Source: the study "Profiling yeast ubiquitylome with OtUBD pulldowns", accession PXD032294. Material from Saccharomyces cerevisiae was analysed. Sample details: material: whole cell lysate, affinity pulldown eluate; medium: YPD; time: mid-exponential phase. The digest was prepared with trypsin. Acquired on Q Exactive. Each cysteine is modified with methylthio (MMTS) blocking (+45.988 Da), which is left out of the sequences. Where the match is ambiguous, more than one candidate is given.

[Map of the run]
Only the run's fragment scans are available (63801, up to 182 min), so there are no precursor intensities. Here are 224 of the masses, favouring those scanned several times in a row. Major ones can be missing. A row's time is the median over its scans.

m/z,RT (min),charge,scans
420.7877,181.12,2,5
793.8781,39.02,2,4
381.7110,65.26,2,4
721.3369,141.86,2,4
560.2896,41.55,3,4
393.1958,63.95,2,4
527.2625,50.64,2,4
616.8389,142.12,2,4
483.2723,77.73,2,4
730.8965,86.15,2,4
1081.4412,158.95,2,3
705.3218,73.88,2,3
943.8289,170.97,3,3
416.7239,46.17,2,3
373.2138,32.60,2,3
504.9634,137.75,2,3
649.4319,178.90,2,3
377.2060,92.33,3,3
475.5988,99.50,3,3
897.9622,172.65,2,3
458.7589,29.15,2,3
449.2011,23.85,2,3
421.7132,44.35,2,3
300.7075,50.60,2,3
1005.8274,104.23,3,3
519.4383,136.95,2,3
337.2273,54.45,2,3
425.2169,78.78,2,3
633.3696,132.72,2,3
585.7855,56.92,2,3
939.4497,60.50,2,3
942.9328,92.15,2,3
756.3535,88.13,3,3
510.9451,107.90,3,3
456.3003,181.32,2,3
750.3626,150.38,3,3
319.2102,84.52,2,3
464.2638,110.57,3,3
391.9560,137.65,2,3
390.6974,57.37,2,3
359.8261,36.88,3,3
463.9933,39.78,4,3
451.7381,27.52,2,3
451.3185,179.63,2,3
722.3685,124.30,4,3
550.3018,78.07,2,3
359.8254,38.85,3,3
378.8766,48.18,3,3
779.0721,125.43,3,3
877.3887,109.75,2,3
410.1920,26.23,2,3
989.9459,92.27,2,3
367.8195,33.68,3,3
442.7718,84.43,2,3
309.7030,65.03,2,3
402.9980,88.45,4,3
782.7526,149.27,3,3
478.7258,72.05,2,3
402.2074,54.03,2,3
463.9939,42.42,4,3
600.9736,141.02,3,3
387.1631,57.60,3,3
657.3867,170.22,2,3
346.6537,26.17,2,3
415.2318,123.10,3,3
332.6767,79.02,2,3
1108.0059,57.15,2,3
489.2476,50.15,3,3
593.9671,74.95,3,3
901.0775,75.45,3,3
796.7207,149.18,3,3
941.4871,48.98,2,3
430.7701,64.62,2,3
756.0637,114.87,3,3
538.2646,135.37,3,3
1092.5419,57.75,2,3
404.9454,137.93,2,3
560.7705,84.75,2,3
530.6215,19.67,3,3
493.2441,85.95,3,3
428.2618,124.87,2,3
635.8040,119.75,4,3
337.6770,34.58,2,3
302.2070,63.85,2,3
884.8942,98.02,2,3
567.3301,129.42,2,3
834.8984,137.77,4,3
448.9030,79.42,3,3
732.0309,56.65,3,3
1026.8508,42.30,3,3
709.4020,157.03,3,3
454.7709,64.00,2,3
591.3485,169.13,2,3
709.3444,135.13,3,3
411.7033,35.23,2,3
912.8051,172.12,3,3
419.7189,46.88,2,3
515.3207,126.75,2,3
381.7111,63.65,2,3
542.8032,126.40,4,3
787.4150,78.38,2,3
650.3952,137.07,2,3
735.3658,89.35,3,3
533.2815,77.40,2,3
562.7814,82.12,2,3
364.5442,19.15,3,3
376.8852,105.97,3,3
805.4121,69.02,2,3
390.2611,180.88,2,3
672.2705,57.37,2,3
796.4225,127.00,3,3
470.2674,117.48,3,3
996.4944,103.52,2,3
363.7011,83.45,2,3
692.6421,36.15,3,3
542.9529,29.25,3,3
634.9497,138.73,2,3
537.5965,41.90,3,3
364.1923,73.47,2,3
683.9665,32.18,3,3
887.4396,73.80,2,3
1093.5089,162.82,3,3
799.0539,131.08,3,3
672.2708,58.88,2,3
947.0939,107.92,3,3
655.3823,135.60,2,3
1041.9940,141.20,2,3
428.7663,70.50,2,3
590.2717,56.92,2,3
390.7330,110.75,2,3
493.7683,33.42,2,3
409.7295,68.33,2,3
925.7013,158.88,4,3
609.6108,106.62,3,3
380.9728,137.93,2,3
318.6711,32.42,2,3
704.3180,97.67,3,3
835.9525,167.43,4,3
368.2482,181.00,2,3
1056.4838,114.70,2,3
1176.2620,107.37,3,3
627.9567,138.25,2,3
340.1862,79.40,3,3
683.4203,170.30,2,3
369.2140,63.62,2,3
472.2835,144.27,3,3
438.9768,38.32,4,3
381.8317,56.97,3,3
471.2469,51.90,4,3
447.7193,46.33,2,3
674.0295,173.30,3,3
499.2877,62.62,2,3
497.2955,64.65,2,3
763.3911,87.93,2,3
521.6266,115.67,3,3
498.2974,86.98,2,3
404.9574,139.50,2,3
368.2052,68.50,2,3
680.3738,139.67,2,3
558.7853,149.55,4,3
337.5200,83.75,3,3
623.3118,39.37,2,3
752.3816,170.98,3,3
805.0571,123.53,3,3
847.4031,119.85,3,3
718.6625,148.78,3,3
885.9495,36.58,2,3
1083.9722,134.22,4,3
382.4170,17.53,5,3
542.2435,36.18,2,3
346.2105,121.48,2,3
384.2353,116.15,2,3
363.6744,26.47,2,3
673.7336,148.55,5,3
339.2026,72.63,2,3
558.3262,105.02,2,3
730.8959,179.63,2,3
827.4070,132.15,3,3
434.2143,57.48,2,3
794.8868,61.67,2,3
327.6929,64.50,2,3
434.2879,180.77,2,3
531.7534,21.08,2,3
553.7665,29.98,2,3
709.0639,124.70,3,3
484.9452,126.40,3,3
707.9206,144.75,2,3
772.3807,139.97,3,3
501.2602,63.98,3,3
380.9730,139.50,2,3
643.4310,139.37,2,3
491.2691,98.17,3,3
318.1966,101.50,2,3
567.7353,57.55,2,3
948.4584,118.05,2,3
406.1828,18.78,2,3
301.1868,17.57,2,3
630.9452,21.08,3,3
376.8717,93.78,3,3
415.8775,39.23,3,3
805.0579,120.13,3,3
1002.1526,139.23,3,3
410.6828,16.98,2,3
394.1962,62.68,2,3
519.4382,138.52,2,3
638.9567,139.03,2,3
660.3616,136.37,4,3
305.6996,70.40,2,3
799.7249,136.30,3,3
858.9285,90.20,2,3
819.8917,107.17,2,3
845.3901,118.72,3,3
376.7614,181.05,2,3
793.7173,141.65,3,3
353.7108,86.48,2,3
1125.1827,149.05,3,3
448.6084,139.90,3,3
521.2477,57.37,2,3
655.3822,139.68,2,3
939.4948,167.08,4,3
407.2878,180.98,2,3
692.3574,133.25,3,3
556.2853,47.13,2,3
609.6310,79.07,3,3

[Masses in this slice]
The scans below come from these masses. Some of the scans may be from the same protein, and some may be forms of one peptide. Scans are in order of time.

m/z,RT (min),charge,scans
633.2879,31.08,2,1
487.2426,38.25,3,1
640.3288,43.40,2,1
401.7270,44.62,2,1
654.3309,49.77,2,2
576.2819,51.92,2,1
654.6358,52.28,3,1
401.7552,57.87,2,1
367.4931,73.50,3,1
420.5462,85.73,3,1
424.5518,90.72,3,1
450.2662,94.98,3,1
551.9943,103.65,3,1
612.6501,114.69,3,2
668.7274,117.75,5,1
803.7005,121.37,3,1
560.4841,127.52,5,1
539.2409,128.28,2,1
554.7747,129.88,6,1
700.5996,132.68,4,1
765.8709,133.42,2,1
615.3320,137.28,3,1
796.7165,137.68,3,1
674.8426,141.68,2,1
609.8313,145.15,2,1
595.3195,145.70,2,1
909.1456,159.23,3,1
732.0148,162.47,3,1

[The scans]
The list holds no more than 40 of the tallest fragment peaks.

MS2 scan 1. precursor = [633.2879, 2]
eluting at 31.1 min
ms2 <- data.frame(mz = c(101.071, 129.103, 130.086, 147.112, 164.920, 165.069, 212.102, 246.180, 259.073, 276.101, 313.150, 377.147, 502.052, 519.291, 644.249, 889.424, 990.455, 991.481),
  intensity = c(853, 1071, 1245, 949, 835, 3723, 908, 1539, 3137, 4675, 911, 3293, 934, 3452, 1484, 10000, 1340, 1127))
Fragment assignments: y8+ 889.424, b2+ 276.101, b3+ 377.147, b2-NH3+ 259.073, y2+ 246.180, int(PSENTD) 644.249, y1-NH3+ 130.086, y1-H2O+ 129.103, y1+ 147.112, b3-CH4SO+ 313.150, b2-CH4SO+ 212.102, imm. Q 101.071
Peptide: M[Oxidation]QTPSENTDVK
Confidence: 90%

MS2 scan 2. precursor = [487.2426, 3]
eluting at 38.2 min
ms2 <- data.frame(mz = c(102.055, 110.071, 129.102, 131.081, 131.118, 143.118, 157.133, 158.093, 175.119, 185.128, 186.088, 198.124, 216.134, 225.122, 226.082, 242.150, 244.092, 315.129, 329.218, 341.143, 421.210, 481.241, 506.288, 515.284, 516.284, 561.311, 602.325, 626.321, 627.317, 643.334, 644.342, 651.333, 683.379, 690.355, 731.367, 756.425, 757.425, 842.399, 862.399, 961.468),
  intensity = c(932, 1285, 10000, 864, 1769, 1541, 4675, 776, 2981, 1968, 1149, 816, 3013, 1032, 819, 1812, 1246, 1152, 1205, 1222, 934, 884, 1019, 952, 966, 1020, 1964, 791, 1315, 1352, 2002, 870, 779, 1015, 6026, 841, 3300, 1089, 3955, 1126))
Fragment assignments: a2+ 157.133, y8+ 862.399, y1+ 175.119, b2+ 185.128, int(ENA) 315.129, y9+ 961.468, y5+ 561.311, y6+ 690.355, imm. E 102.055, y9++ 481.241, y1-NH3+ 158.093
Peptide: ALENAVGDEGNSKR
Confidence: 90%

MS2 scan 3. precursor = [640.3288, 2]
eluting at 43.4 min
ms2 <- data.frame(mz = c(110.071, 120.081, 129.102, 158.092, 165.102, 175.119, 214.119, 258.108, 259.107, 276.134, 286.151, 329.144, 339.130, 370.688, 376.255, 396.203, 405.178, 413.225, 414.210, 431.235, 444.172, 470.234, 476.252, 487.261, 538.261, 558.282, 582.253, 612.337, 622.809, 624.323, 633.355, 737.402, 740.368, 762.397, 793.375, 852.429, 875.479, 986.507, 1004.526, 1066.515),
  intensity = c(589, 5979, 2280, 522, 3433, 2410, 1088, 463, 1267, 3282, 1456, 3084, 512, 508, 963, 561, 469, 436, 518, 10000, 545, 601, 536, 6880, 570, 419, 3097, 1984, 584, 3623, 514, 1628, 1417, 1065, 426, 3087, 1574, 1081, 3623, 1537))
Fragment assignments: imm. F 120.081, y8+ 1004.526, b2+ 276.134, y1-H2O+ 129.102, y7+ 875.479, b2-NH3+ 259.107, y8-H2O+ 986.507, y6+ 762.397, y3+ 376.255, y5+ 633.355, b3+ 405.178
Peptide: FQELEQETKK
Confidence: 99%

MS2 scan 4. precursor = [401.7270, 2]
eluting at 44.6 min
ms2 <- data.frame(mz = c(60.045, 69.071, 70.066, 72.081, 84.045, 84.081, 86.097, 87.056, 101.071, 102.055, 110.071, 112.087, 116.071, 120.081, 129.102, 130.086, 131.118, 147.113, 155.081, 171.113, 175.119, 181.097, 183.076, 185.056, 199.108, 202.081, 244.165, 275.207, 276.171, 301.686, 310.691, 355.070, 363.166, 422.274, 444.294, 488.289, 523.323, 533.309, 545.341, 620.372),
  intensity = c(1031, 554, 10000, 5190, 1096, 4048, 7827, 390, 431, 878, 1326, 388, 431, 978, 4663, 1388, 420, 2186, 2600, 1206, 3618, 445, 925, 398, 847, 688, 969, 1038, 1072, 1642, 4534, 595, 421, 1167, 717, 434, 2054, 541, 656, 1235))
Fragment assignments: imm. P 70.066, y1-H2O+ 129.102, y5++ 310.691, imm. K-NH3 84.081, a2+ 155.081, y1+ 147.113, y4+ 523.323, y5-H2O++ 301.686, y1-NH3+ 130.086, y5+ 620.372, int(PT-CO) 171.113, y3+ 422.274, a1+ 84.045, int(FK) 276.171, y2+ 275.207, imm. F 120.081, b2+ 183.076, int(PT) 199.108, int(PT-H2O) 181.097, imm. Q 101.071, b4-H2O+ 363.166
Peptide: [Gln->pyro-Glu]-QAPTFKK
Confidence: 99%

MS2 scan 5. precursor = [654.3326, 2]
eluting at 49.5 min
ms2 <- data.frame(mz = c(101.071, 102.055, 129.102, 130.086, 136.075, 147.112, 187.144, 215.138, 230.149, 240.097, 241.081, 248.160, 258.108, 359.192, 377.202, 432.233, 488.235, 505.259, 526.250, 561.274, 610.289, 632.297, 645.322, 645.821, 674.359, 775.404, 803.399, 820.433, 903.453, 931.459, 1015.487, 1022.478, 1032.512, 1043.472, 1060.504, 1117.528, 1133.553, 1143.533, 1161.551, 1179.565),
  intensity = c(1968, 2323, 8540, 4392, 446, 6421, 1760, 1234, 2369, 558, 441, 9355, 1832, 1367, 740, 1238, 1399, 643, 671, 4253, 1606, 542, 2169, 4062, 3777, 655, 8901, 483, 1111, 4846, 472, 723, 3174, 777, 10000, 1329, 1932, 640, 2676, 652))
Fragment assignments: b8+ 1060.504, y2+ 248.160, b6+ 803.399, y1-H2O+ 129.102, y1+ 147.112, b7+ 931.459, y1-NH3+ 130.086, b4+ 561.274, prec-NH3++ 645.821, b5+ 674.359, a8+ 1032.512, b9+ 1161.551, y2-H2O+ 230.149, imm. E 102.055, prec-H2O++ 645.322, imm. Q 101.071, y9-H2O+ 1133.553, int(QE) 258.108, y4-NH3+ 488.235, y3-H2O+ 359.192, b3+ 432.233, b8-NH3+ 1043.472, y3+ 377.202, a6+ 775.404, y4+ 505.259, b9-H2O+ 1143.533, int(QE-H2O) 240.097
Peptide: RFQELEQETK
Confidence: 99%

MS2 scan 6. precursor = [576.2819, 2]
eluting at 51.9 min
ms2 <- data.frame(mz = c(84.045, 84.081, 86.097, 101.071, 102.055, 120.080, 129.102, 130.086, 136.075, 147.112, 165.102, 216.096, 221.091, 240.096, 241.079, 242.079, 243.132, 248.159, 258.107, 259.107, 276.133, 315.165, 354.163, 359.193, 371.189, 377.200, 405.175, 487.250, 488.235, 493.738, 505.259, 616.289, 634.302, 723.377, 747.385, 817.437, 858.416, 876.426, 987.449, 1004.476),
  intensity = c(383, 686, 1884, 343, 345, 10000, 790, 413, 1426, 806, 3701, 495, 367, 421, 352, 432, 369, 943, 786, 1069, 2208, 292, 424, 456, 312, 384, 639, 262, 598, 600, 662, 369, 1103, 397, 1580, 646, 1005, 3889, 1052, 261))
Against scan 3, the neutral mass is about 128.09 Da lighter. The peaks in common include that scan's b2+ and b3+. Moved by the same mass: scan 3's y3+ to 248.159 (y2+ here), y5+ to 505.259 (y4+ here), y6+ to 634.302 (y5+ here), y7+ to 747.385 (y6+ here), y8+ to 876.426 (y7+ here).
Fragment assignments: imm. F 120.080, y7+ 876.426, b2+ 276.133, imm. L/I 86.097, y6+ 747.385, y5+ 634.302, b2-NH3+ 259.107, y7-H2O+ 858.416, y2+ 248.159, y1+ 147.112, y1-H2O+ 129.102, int(QE) 258.107, imm. K-NH3 84.081, y4+ 505.259, b3+ 405.175, y8-H2O++ 493.738, y4-NH3+ 488.235, y3-H2O+ 359.193, int(QE-H2O) 240.096, y1-NH3+ 130.086, y3+ 377.200, imm. E-H2O 84.045, int(EL) 243.132, y5-H2O+ 616.289, imm. E 102.055, imm. Q 101.071, int(QEL) 371.189, y4-H2O+ 487.250, y8+ 1004.476
Peptide: FQELEQETK
Confidence: 99%

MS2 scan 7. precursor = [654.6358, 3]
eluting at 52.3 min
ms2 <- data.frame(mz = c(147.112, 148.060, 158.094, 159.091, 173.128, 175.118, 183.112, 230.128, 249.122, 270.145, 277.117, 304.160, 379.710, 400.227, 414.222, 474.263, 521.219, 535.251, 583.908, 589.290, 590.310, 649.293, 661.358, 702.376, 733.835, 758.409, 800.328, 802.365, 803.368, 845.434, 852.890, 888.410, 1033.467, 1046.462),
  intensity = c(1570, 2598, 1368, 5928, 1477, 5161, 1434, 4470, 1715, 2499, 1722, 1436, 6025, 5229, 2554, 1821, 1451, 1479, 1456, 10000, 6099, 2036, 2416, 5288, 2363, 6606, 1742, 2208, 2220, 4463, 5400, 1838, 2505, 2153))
Fragment assignments: imm. W 159.091, y14++ 852.890, y3+ 400.227, y1+ 175.118, a2+ 230.128, y12++ 733.835, y13++ 802.365, b9-NH3+ 1046.462, y15++ 888.410, y6+ 800.328, y1-NH3+ 158.094
Peptide: WATHGRPEQVNCHPQR
Confidence: 90%

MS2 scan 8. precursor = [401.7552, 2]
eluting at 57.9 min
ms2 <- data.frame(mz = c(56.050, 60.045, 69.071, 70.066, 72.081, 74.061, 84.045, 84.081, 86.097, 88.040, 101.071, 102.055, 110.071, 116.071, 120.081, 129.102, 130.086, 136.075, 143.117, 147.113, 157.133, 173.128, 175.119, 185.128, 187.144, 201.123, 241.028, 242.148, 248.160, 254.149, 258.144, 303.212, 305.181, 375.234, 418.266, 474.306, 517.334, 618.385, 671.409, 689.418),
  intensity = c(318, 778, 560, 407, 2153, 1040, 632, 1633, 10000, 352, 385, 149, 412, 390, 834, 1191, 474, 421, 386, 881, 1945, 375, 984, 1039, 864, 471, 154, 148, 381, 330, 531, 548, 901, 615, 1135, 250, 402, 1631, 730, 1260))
Fragment assignments: imm. L/I 86.097, imm. V 72.081, a2+ 157.133, imm. K-NH3 84.081, y6+ 618.385, y7+ 689.418, y1-H2O+ 129.102, y4+ 418.266, imm. T 74.061, b2+ 185.128, y3+ 305.181, y1+ 147.113, y7-H2O+ 671.409, y1-NH3+ 130.086, y4-NH3++ 201.123, y5+ 517.334, y2+ 248.160
Peptide: IATVLGTK
Confidence: 99%

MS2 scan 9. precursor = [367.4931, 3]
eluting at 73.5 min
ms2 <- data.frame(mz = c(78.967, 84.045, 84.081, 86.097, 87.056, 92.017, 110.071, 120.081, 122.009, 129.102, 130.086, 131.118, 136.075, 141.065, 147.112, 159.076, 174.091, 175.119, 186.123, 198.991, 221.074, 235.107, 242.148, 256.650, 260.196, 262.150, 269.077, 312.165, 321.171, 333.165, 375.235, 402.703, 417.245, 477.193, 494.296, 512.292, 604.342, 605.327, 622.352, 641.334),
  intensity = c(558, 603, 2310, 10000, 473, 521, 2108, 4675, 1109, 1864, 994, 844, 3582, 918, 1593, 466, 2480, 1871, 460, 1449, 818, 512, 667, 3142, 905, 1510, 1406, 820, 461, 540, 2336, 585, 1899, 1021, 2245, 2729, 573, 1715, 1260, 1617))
Fragment assignments: imm. L/I 86.097, imm. F 120.081, imm. Y 136.075, y4++ 256.650, y4+ 512.292, y3+ 375.235, imm. H 110.071, y1+ 175.119, y5+ 641.334, y2+ 262.150, a2+ 269.077, a1+ 122.009, y5-H2O++ 312.165, imm. E-H2O 84.045, y6++ 402.703, y5++ 321.171
Peptide: CFYEHLSR
Confidence: 99%

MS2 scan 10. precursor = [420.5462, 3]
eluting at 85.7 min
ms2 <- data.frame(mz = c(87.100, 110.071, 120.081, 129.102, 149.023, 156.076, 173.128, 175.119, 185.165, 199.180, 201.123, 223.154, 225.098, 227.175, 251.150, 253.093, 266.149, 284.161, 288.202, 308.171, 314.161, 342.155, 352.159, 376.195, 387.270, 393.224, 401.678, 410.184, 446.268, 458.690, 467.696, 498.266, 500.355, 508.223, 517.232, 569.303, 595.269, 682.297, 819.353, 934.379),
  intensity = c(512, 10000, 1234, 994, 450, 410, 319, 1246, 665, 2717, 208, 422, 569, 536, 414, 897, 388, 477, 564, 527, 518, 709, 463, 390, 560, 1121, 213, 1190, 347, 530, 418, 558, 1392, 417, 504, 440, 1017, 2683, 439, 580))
Fragment assignments: imm. H 110.071, a2+ 199.180, y6+ 682.297, y1+ 175.119, y7++ 410.184, y5+ 595.269, int(DH) 253.093, y8+ 934.379, int(HS) 225.098, b2+ 227.175, y8-H2O++ 458.690, y9++ 517.232, int(VDH) 352.159, y7+ 819.353, y8++ 467.696, y9-H2O++ 508.223, y4+ 446.268, int(LS-CO) 173.128, y7-NH3++ 401.678, int(LS) 201.123
Peptide: LIVDHSCALSR
Confidence: 99%

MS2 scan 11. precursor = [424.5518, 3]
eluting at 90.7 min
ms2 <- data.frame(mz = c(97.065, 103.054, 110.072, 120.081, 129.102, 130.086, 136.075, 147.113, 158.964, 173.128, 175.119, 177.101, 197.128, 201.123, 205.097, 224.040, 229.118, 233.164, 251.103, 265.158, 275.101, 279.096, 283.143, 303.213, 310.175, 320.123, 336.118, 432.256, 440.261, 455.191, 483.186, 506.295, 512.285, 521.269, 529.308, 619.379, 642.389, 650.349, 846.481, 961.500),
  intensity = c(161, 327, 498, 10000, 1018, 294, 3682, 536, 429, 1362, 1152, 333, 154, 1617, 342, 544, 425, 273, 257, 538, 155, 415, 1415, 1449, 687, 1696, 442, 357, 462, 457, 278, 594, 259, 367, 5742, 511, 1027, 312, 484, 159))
Fragment assignments: imm. F 120.081, y4+ 529.308, imm. Y 136.075, int(DGF) 320.123, y2+ 303.213, a2+ 283.143, y1+ 175.119, y5+ 642.389, y4++ 265.158, y7+ 846.481, a4+ 455.191, int(YDG) 336.118, int(YD) 279.096, y3+ 432.256, int(GF) 205.097, int(GF-CO) 177.101, b4+ 483.186, y4-NH3+ 512.285, int(YD-CO) 251.103, y8+ 961.500
Peptide: FYDGFIPEKR
Confidence: 99%

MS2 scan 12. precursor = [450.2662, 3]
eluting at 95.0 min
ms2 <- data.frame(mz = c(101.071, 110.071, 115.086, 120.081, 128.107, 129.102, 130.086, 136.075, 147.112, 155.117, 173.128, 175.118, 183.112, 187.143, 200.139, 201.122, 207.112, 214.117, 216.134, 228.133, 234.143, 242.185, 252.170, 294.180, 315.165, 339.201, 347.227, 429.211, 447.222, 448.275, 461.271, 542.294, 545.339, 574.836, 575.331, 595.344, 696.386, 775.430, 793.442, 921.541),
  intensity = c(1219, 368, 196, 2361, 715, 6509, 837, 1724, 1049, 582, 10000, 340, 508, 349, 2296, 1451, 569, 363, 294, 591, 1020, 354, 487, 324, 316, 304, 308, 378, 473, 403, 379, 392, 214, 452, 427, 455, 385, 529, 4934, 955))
Fragment assignments: a2+ 173.128, y1-H2O+ 129.102, y7+ 793.442, imm. F 120.081, int(NL-CO) 200.139, b2+ 201.122, y1+ 147.112, y2+ 234.143, y8+ 921.541, y1-NH3+ 130.086, int(NL) 228.133, y7-H2O+ 775.430, b2-H2O+ 183.112, int(PTFT) 447.222, y5+ 595.344, y10++ 574.836, y4+ 448.275, y6+ 696.386, y8++ 461.271, int(VN) 214.117, int(LK) 242.185, b3+ 315.165, y3+ 347.227, y2-H2O+ 216.134
Peptide: TVNLKPTFTLSK
Confidence: 99%

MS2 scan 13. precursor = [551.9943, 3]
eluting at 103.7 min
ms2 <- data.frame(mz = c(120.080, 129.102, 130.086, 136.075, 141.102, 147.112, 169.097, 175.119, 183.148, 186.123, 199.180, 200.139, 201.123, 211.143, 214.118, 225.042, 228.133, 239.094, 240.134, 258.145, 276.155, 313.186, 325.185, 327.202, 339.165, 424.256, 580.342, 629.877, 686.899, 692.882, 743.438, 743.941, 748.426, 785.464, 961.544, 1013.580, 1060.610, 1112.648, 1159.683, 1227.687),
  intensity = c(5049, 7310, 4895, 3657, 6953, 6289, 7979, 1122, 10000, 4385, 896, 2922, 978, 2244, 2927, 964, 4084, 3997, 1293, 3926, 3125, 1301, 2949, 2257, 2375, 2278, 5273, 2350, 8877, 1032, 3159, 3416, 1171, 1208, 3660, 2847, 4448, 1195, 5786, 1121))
Fragment assignments: int(PI-CO) 183.148, y12++ 686.899, b2+ 169.097, y1-H2O+ 129.102, a2+ 141.102, y1+ 147.112, y10+ 1159.683, y10++ 580.342, y1-NH3+ 130.086, y9+ 1060.610, int(NV-CO) 186.123, int(IN) 228.133, y2-H2O+ 258.145, y8+ 961.544, imm. Y 136.075, y13++ isotope 743.941, y13++ 743.438, y2+ 276.155, int(PIN) 325.185, int(NV) 214.118, int(IN-CO) 200.139, y11++ 629.877, int(PINV) 424.256, int(INV) 327.202, int(PI) 211.143, int(NVV) 313.186, y6+ 748.426
Peptide: APINVVVGRPIYVEK
Confidence: 99%

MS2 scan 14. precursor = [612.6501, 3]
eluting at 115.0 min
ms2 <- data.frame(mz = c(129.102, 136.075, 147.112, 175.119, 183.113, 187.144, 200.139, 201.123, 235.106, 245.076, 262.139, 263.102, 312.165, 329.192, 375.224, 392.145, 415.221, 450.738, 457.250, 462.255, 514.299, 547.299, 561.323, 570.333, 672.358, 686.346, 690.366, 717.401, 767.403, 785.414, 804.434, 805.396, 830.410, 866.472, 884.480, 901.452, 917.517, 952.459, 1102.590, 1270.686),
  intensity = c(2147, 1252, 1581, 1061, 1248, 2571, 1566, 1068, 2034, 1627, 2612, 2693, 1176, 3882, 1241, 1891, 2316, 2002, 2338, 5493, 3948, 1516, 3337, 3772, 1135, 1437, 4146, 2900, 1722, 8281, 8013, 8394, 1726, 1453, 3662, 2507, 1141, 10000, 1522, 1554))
Fragment assignments: y8+ 952.459, y7+ 805.396, b7+ 785.414, y4+ 462.255, y6+ 690.366, b4+ 514.299, b8+ 884.480, y5+ 561.323, int(FD) 263.102, y2+ 262.139, y1-H2O+ 129.102, int(FD-CO) 235.106, int(FDE) 392.145, b7-H2O+ 767.403, int(DE) 245.076, y1+ 147.112, b8-H2O+ 866.472, int(SL-H2O) 183.113, y3+ 375.224, y6-H2O+ 672.358, int(SL) 201.123
Peptide: K[GG]TAVVDGVFDEVSLDK
Confidence: 75%
Also possible: another sequence or form, probability 25%

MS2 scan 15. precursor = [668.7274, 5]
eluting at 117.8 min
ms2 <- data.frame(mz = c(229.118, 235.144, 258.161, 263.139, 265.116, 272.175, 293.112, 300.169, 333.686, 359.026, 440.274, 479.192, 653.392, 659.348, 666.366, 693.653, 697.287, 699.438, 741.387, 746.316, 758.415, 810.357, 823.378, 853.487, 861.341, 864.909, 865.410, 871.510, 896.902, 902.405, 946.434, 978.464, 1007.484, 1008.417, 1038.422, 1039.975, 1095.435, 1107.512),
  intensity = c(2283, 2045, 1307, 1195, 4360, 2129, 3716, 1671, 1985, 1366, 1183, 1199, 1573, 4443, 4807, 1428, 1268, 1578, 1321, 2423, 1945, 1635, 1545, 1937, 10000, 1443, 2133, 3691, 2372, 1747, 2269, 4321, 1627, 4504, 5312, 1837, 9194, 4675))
Fragment assignments: y5+ 666.366, b9+ 871.510, y14++ 896.902, y15++ 946.434, y5++ 333.686, b9-H2O+ 853.487, b7+ 653.392, y13++ 823.378, int(YEW) 479.192, y3+ 440.274
Peptide: VLKPGGTFAVYEWVM[Oxidation]TDKYDENNPEHRK
Confidence: 90%

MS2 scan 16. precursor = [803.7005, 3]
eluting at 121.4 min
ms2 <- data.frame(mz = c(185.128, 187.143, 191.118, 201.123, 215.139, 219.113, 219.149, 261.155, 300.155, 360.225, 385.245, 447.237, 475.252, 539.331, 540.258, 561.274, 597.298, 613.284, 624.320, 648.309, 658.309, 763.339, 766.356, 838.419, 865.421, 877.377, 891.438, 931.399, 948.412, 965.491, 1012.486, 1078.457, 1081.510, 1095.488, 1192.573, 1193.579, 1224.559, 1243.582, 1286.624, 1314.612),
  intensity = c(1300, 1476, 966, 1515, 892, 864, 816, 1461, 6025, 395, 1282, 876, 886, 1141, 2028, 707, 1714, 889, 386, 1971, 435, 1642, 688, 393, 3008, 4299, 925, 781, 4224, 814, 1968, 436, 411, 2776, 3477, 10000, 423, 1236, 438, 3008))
Fragment assignments: y7+ 877.377, y8+ 948.412, b8+ 865.421, b13+ 1314.612, y9+ 1095.488, b5+ 540.258, y5+ 648.309, b9+ 1012.486, y6+ 763.339, int(LT-CO) 187.143, y2+ 261.155, b12+ 1243.582, int(AF-CO) 191.118, int(LT) 215.139, b12-H2O++ 613.284, y3+ 447.237, int(AF) 219.113, y8-NH3+ 931.399, y4+ 561.274, b7+ 766.356, a13+ 1286.624, y9-NH3+ 1078.457, b10-H2O+ 1081.510
Peptide: MGLTHPEVFSSGAFANDSNWNK
Confidence: 99%

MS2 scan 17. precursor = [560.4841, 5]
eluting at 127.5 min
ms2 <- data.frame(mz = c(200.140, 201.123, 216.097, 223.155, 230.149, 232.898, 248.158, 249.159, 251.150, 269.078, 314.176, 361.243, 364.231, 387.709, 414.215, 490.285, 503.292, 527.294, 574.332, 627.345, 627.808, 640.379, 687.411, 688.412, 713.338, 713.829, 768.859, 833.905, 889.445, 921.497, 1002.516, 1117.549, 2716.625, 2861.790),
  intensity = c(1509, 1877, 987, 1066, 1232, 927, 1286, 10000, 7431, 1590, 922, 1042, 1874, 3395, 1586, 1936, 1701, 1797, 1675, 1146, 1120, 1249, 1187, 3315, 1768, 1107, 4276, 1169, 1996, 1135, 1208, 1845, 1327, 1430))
Fragment assignments: a2+ 249.159, int(LH) 251.150, y13-NH3++ 768.859, y6++ 387.709, y7+ 889.445, y4+ 490.285, int(LHL) 364.231, y9+ 1117.549, b4+ 527.294, y12++ 713.338, int(YLH) 414.215, y2+ 248.158, b5+ 640.379, y2-H2O+ 230.149, y8+ 1002.516, y14++ 833.905, y5+ 627.345, y10++ 627.808, int(LH-CO) 223.155, y3+ 361.243, int(NT) 216.097, y5++ 314.176
Peptide: LYLHLYNTNLQNGHDLDFHELTK
Confidence: 98%

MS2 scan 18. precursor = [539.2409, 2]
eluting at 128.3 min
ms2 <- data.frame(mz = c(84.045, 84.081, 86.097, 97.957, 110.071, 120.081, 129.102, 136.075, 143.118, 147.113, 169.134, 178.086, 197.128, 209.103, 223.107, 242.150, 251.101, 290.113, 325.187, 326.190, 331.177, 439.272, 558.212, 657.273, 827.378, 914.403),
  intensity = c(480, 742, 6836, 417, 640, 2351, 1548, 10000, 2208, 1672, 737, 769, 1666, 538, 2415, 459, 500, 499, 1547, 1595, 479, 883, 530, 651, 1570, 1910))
Fragment assignments: imm. Y 136.075, imm. L/I 86.097, a2+ 223.107, imm. F 120.081, y8+ 914.403, y1+ 147.113, y7+ 827.378, y1-H2O+ 129.102, imm. K-NH3 84.081, y5+ 657.273, y4+ 558.212, b2+ 251.101, b3-H2O+ 290.113
Peptide: YSGIVDCFK
Confidence: 99%

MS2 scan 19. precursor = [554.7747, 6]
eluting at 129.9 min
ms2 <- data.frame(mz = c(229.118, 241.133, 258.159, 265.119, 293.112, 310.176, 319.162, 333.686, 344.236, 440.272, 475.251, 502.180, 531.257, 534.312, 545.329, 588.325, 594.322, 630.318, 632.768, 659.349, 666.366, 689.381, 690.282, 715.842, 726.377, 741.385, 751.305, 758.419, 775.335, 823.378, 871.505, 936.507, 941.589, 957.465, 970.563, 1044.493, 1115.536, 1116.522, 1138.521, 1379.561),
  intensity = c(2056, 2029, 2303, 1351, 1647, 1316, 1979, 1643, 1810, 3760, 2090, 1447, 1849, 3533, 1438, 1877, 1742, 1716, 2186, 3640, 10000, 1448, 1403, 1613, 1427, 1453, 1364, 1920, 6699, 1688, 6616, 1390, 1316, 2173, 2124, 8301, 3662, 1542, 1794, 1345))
Relative to scan 15, this peptide measures about 16.00 Da lighter. The peaks in common include scan 15's b9+, y3+, y5+, y5++ and y13++.
Fragment assignments: y5+ 666.366, b9+ 871.505, y3+ 440.272, b10+ 970.563, int(PGGTFA) 531.257, y9+ 1138.521, y13++ 823.378, y5++ 333.686
Peptide: VLKPGGTFAVYEWVMTDKYDENNPEHRK
Confidence: 60%
Also possible: another sequence or form, probability 40%

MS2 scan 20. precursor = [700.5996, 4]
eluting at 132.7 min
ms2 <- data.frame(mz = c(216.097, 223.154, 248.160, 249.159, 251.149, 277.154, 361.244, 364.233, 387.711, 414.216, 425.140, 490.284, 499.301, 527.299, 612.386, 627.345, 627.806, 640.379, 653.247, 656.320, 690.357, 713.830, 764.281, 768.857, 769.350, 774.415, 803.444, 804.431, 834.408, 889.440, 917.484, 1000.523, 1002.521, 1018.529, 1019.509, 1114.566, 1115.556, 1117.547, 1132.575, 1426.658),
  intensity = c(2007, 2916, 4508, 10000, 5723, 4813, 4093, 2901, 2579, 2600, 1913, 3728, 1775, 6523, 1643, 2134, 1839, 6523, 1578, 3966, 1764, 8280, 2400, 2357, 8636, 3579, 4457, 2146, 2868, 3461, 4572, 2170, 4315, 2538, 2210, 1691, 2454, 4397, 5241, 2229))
Compared with scan 17, the neutral mass is about 0.99 Da heavier. Shared peaks include scan 17's y3+, y4+, y5+, y6++, y7+, y8+, y9+ and y10++. Shifted by that mass, divided by the ion's charge: that scan's y12++ to 713.830, y14++ to 834.408.
Fragment assignments: a2+ 249.159, y13-NH3++ 769.350, y12++ 713.830, b4+ 527.299, b5+ 640.379, int(LH) 251.149, b9+ 1132.575, b2+ 277.154, b7+ 917.484, y2+ 248.160, b6+ 803.444, y9+ 1117.547, y8+ 1002.521, y3+ 361.244, y11++ 656.320, y4+ 490.284, y6+ 774.415, y7+ 889.440, int(LH-CO) 223.154, int(LHL) 364.233, y14++ 834.408, y6++ 387.711, b8+ 1018.529, b9-NH3+ 1115.556, y13-H2O++ 768.857, y12+ 1426.658, b8-H2O+ 1000.523, y5+ 627.345, int(NT) 216.097, int(N[Deamidated]GHD) 425.140, y10++ 627.806, a4+ 499.301, b9-H2O+ 1114.566, a5+ 612.386
Peptide: LYLHLYNTNLQN[Deamidated]GHDLDFHELTK
Confidence: 99%

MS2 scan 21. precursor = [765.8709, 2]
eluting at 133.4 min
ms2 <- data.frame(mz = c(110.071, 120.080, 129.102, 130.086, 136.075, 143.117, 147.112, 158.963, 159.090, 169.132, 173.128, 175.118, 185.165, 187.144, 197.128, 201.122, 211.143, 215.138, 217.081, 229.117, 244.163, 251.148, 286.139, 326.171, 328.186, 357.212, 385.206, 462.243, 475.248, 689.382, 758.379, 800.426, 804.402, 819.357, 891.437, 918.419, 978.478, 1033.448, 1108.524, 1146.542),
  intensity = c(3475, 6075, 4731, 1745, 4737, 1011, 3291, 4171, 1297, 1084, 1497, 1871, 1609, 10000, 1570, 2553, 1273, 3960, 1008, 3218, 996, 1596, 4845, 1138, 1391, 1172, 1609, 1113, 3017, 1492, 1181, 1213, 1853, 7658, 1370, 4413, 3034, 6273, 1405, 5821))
Fragment assignments: y9+ 819.357, y11+ 1033.448, y12+ 1146.542, b3+ 286.139, b9+ 918.419, y1+ 175.118, b4+ 385.206, int(DLV) 328.186, a4+ 357.212
Peptide: GDLVLDVGCGVGGPAR
Confidence: 90%

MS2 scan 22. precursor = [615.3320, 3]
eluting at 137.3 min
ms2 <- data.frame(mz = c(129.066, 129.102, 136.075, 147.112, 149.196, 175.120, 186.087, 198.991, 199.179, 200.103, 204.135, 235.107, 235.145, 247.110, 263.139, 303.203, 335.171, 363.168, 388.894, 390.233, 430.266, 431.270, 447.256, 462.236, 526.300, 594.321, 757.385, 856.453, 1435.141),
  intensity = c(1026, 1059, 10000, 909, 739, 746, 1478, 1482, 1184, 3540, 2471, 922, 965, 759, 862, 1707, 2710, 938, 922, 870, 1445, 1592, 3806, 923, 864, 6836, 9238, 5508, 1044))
Fragment assignments: no assignments
Peptide: not identified

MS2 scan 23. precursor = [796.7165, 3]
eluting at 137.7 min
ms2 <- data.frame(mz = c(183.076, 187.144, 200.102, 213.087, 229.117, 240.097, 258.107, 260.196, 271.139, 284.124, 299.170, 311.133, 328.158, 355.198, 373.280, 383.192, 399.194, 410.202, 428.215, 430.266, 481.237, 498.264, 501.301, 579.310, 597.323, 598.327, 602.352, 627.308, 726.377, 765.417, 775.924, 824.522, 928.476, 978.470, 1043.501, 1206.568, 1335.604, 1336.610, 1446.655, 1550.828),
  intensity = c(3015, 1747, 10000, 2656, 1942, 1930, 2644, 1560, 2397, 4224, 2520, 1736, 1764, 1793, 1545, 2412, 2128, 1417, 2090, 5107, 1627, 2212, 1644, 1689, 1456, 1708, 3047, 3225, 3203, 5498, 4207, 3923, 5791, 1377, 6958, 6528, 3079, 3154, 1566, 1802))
Fragment assignments: b2+ 200.102, y8+ 1043.501, y9+ 1206.568, y7+ 928.476, y6+ 765.417, b6+ 627.308, b7+ 726.377, y10+ isotope 1336.610, y10+ 1335.604, y5+ 602.352, b2-NH3+ 183.076, int(QE) 258.107, int(AQV) 299.170, b3+ 271.139, b5+ 498.264, b4+ 399.194, int(AQVE) 428.215, int(VE) 229.117, int(QE-H2O) 240.097, y3++ 187.144, b5-NH3+ 481.237, y2+ 260.196, y3+ 373.280
Peptide: AQAQVEVAQQEYDYYNDLLK
Confidence: 99%

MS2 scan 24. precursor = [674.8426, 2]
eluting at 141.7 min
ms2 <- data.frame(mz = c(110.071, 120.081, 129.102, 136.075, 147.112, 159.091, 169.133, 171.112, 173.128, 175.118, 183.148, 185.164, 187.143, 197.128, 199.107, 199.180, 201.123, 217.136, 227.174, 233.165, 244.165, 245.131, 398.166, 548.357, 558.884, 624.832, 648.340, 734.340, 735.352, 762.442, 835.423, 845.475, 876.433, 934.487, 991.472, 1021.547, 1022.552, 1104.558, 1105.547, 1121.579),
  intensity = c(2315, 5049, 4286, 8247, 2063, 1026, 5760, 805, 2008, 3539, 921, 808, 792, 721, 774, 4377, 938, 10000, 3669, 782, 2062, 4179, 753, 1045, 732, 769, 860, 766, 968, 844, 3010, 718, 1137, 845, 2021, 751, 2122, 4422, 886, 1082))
Fragment assignments: a2+ 217.136, imm. F 120.081, y9+ 1104.558, y1-H2O+ 129.102, b2+ 245.131, y1+ 147.112, y2+ 244.165, y8+ 991.472, y7+ 876.433, y5+ 648.340
Peptide: IMLDDIFQEPK
Confidence: 99%

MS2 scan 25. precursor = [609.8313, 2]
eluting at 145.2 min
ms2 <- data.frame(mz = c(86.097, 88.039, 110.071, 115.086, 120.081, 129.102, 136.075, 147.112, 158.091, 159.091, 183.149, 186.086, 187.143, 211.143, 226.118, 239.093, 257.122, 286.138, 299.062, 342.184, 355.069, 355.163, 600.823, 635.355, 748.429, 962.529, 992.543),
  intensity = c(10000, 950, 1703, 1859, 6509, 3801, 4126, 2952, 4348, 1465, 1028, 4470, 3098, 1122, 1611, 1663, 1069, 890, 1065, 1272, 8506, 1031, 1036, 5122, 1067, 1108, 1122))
Fragment assignments: imm. L/I 86.097, imm. F 120.081, y5+ 635.355, b2+ 186.086, a2+ 158.091, y1-H2O+ 129.102, y1+ 147.112, int(PLM) 342.184, int(LP) 211.143, y8+ 962.529, b3+ 257.122, y6+ 748.429, prec-H2O++ 600.823, int(LP-CO) 183.149, imm. D 88.039, int(ADV) 286.138
Peptide: NAADVLPLMFK
Confidence: 99%

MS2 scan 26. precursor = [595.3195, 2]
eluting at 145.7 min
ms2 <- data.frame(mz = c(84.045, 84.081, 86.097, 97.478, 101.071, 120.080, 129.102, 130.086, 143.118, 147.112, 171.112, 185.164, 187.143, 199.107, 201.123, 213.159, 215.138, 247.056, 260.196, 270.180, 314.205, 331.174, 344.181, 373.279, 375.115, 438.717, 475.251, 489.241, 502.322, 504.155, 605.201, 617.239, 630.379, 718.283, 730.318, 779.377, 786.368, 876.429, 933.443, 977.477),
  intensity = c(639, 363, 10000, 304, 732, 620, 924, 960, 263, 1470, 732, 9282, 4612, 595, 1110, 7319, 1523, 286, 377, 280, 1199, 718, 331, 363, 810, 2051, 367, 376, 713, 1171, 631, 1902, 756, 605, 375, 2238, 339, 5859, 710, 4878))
Fragment assignments: imm. L/I 86.097, a2+ 185.164, b2+ 213.159, y7+ 876.429, y8+ 977.477, y6+ 779.377, y7++ 438.717, int(PCQEL) 617.239, y1+ 147.112, b3+ 314.205, int(PCQE) 504.155, int(VT) 201.123, y1-NH3+ 130.086, y1-H2O+ 129.102, int(PCQ) 375.115, y5+ 630.379, imm. Q 101.071, int(TP-CO) 171.112, y4+ 502.322, imm. E-H2O 84.045, int(TP) 199.107, y2+ 260.196, y8++ 489.241, int(PCQELL) 730.318, y3+ 373.279, imm. K-NH3 84.081, int(PC) 247.056
Peptide: IVTPCQELLK
Confidence: 99%

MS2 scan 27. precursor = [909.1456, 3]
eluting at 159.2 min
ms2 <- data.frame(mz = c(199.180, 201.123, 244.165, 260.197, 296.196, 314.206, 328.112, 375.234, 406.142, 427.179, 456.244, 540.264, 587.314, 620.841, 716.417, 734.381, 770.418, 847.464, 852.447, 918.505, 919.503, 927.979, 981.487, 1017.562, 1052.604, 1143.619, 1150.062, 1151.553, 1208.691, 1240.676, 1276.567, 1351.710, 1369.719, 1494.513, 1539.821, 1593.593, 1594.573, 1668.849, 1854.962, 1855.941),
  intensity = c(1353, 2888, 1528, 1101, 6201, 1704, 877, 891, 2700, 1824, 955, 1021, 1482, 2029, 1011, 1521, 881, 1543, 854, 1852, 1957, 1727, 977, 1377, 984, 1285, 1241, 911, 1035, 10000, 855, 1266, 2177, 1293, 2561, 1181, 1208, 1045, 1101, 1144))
Fragment assignments: y11+ 1240.676, b3-H2O+ 296.196, b2+ 201.123, y14+ 1539.821, y12+ 1369.719, y11++ 620.841, y16++ 927.979, b3+ 314.206, y10+ 1143.619, y12-H2O+ 1351.710, y20++ 1150.062, y2+ 260.197, y16+ 1854.962, y15+ 1668.849, y6+ 716.417, y14++ 770.418
Peptide: LSIIDETVWEGIEPPSKDVLDELK
Confidence: 90%

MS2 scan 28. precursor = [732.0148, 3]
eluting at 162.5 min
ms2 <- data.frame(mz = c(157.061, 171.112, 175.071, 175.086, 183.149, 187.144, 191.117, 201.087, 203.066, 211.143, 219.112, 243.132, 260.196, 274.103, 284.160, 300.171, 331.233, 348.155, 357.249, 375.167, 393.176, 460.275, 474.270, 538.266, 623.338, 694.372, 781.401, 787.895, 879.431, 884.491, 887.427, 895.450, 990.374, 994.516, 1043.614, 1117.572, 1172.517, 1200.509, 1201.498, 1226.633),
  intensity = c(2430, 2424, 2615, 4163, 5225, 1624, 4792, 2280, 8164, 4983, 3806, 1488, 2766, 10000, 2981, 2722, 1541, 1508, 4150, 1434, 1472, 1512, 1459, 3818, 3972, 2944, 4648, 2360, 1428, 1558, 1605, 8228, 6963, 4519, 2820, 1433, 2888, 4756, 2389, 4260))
Fragment assignments: no assignments
Peptide: unassigned

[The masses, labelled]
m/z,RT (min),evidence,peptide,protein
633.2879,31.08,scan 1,M[Oxidation]QTPSENTDVK,UIP3 (or a close relative)
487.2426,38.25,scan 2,ALENAVGDEGNSKR,YSP2
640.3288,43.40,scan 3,FQELEQETKK,RVS167
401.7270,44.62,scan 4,[Gln->pyro-Glu]-QAPTFKK,TSA1
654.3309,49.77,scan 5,RFQELEQETK,RVS167
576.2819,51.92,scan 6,FQELEQETK,RVS167
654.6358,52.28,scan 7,WATHGRPEQVNCHPQR,GFA1
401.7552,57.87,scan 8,IATVLGTK,CKA2
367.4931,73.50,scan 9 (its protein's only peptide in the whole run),CFYEHLSR,ERP5 (rests on one peptide)
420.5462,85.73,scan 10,LIVDHSCALSR,YSP2
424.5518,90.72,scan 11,FYDGFIPEKR,CYK3
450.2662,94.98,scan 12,TVNLKPTFTLSK,DGA1
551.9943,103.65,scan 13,APINVVVGRPIYVEK,DGA1
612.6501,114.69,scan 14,K[GG]TAVVDGVFDEVSLDK (uncertain),"TSA1, if the peptide is right"
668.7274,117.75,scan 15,VLKPGGTFAVYEWVM[Oxidation]TDKYDENNPEHRK,ERG6
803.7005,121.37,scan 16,MGLTHPEVFSSGAFANDSNWNK,KAP104
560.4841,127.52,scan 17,LYLHLYNTNLQNGHDLDFHELTK,GFA1
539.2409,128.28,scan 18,YSGIVDCFK,AAC3
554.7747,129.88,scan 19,VLKPGGTFAVYEWVMTDKYDENNPEHRK (uncertain),"ERG6, if the peptide is right"
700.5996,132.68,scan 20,LYLHLYNTNLQN[Deamidated]GHDLDFHELTK,GFA1
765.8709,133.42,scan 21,GDLVLDVGCGVGGPAR,ERG6
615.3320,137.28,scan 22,unlabelled,-
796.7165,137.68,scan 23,AQAQVEVAQQEYDYYNDLLK,RVS167
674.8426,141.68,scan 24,IMLDDIFQEPK,GYP6
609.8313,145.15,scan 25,NAADVLPLMFK,VAN1
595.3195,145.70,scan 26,IVTPCQELLK,RVS167
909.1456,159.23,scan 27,LSIIDETVWEGIEPPSKDVLDELK,SUI2
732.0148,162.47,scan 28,unlabelled,-

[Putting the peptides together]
- Scans 2 and 10: 2 peptides of Membrane-anchored lipid-binding protein YSP2 (YSP2, Q06681). These scans cover residues 524-537 and 664-674 of its 1438 residues.
- Scans 3, 5, 6, 23 and 26: 5 peptides of Reduced viability upon starvation protein 167 (RVS167, P39743). These scans cover residues 38-48, 128-137 and 183-202 of its 482 residues.
- Scans 7, 17 and 20: 2 peptides of Glutamine--fructose-6-phosphate aminotransferase [isomerizing] (GFA1, P14742). These scans cover residues 88-103 and 147-169 of its 717 residues.
- Scans 12 and 13: 2 peptides of Diacylglycerol O-acyltransferase 1 (DGA1, Q08650). These scans cover residues 137-148 and 361-375 of its 418 residues.
- Scans 15 and 21: 2 peptides of Sterol 24-C-methyltransferase ERG6 (ERG6, P25087). These scans cover residues 120-135 and 213-240 of its 383 residues. Scan 19 may belong here too.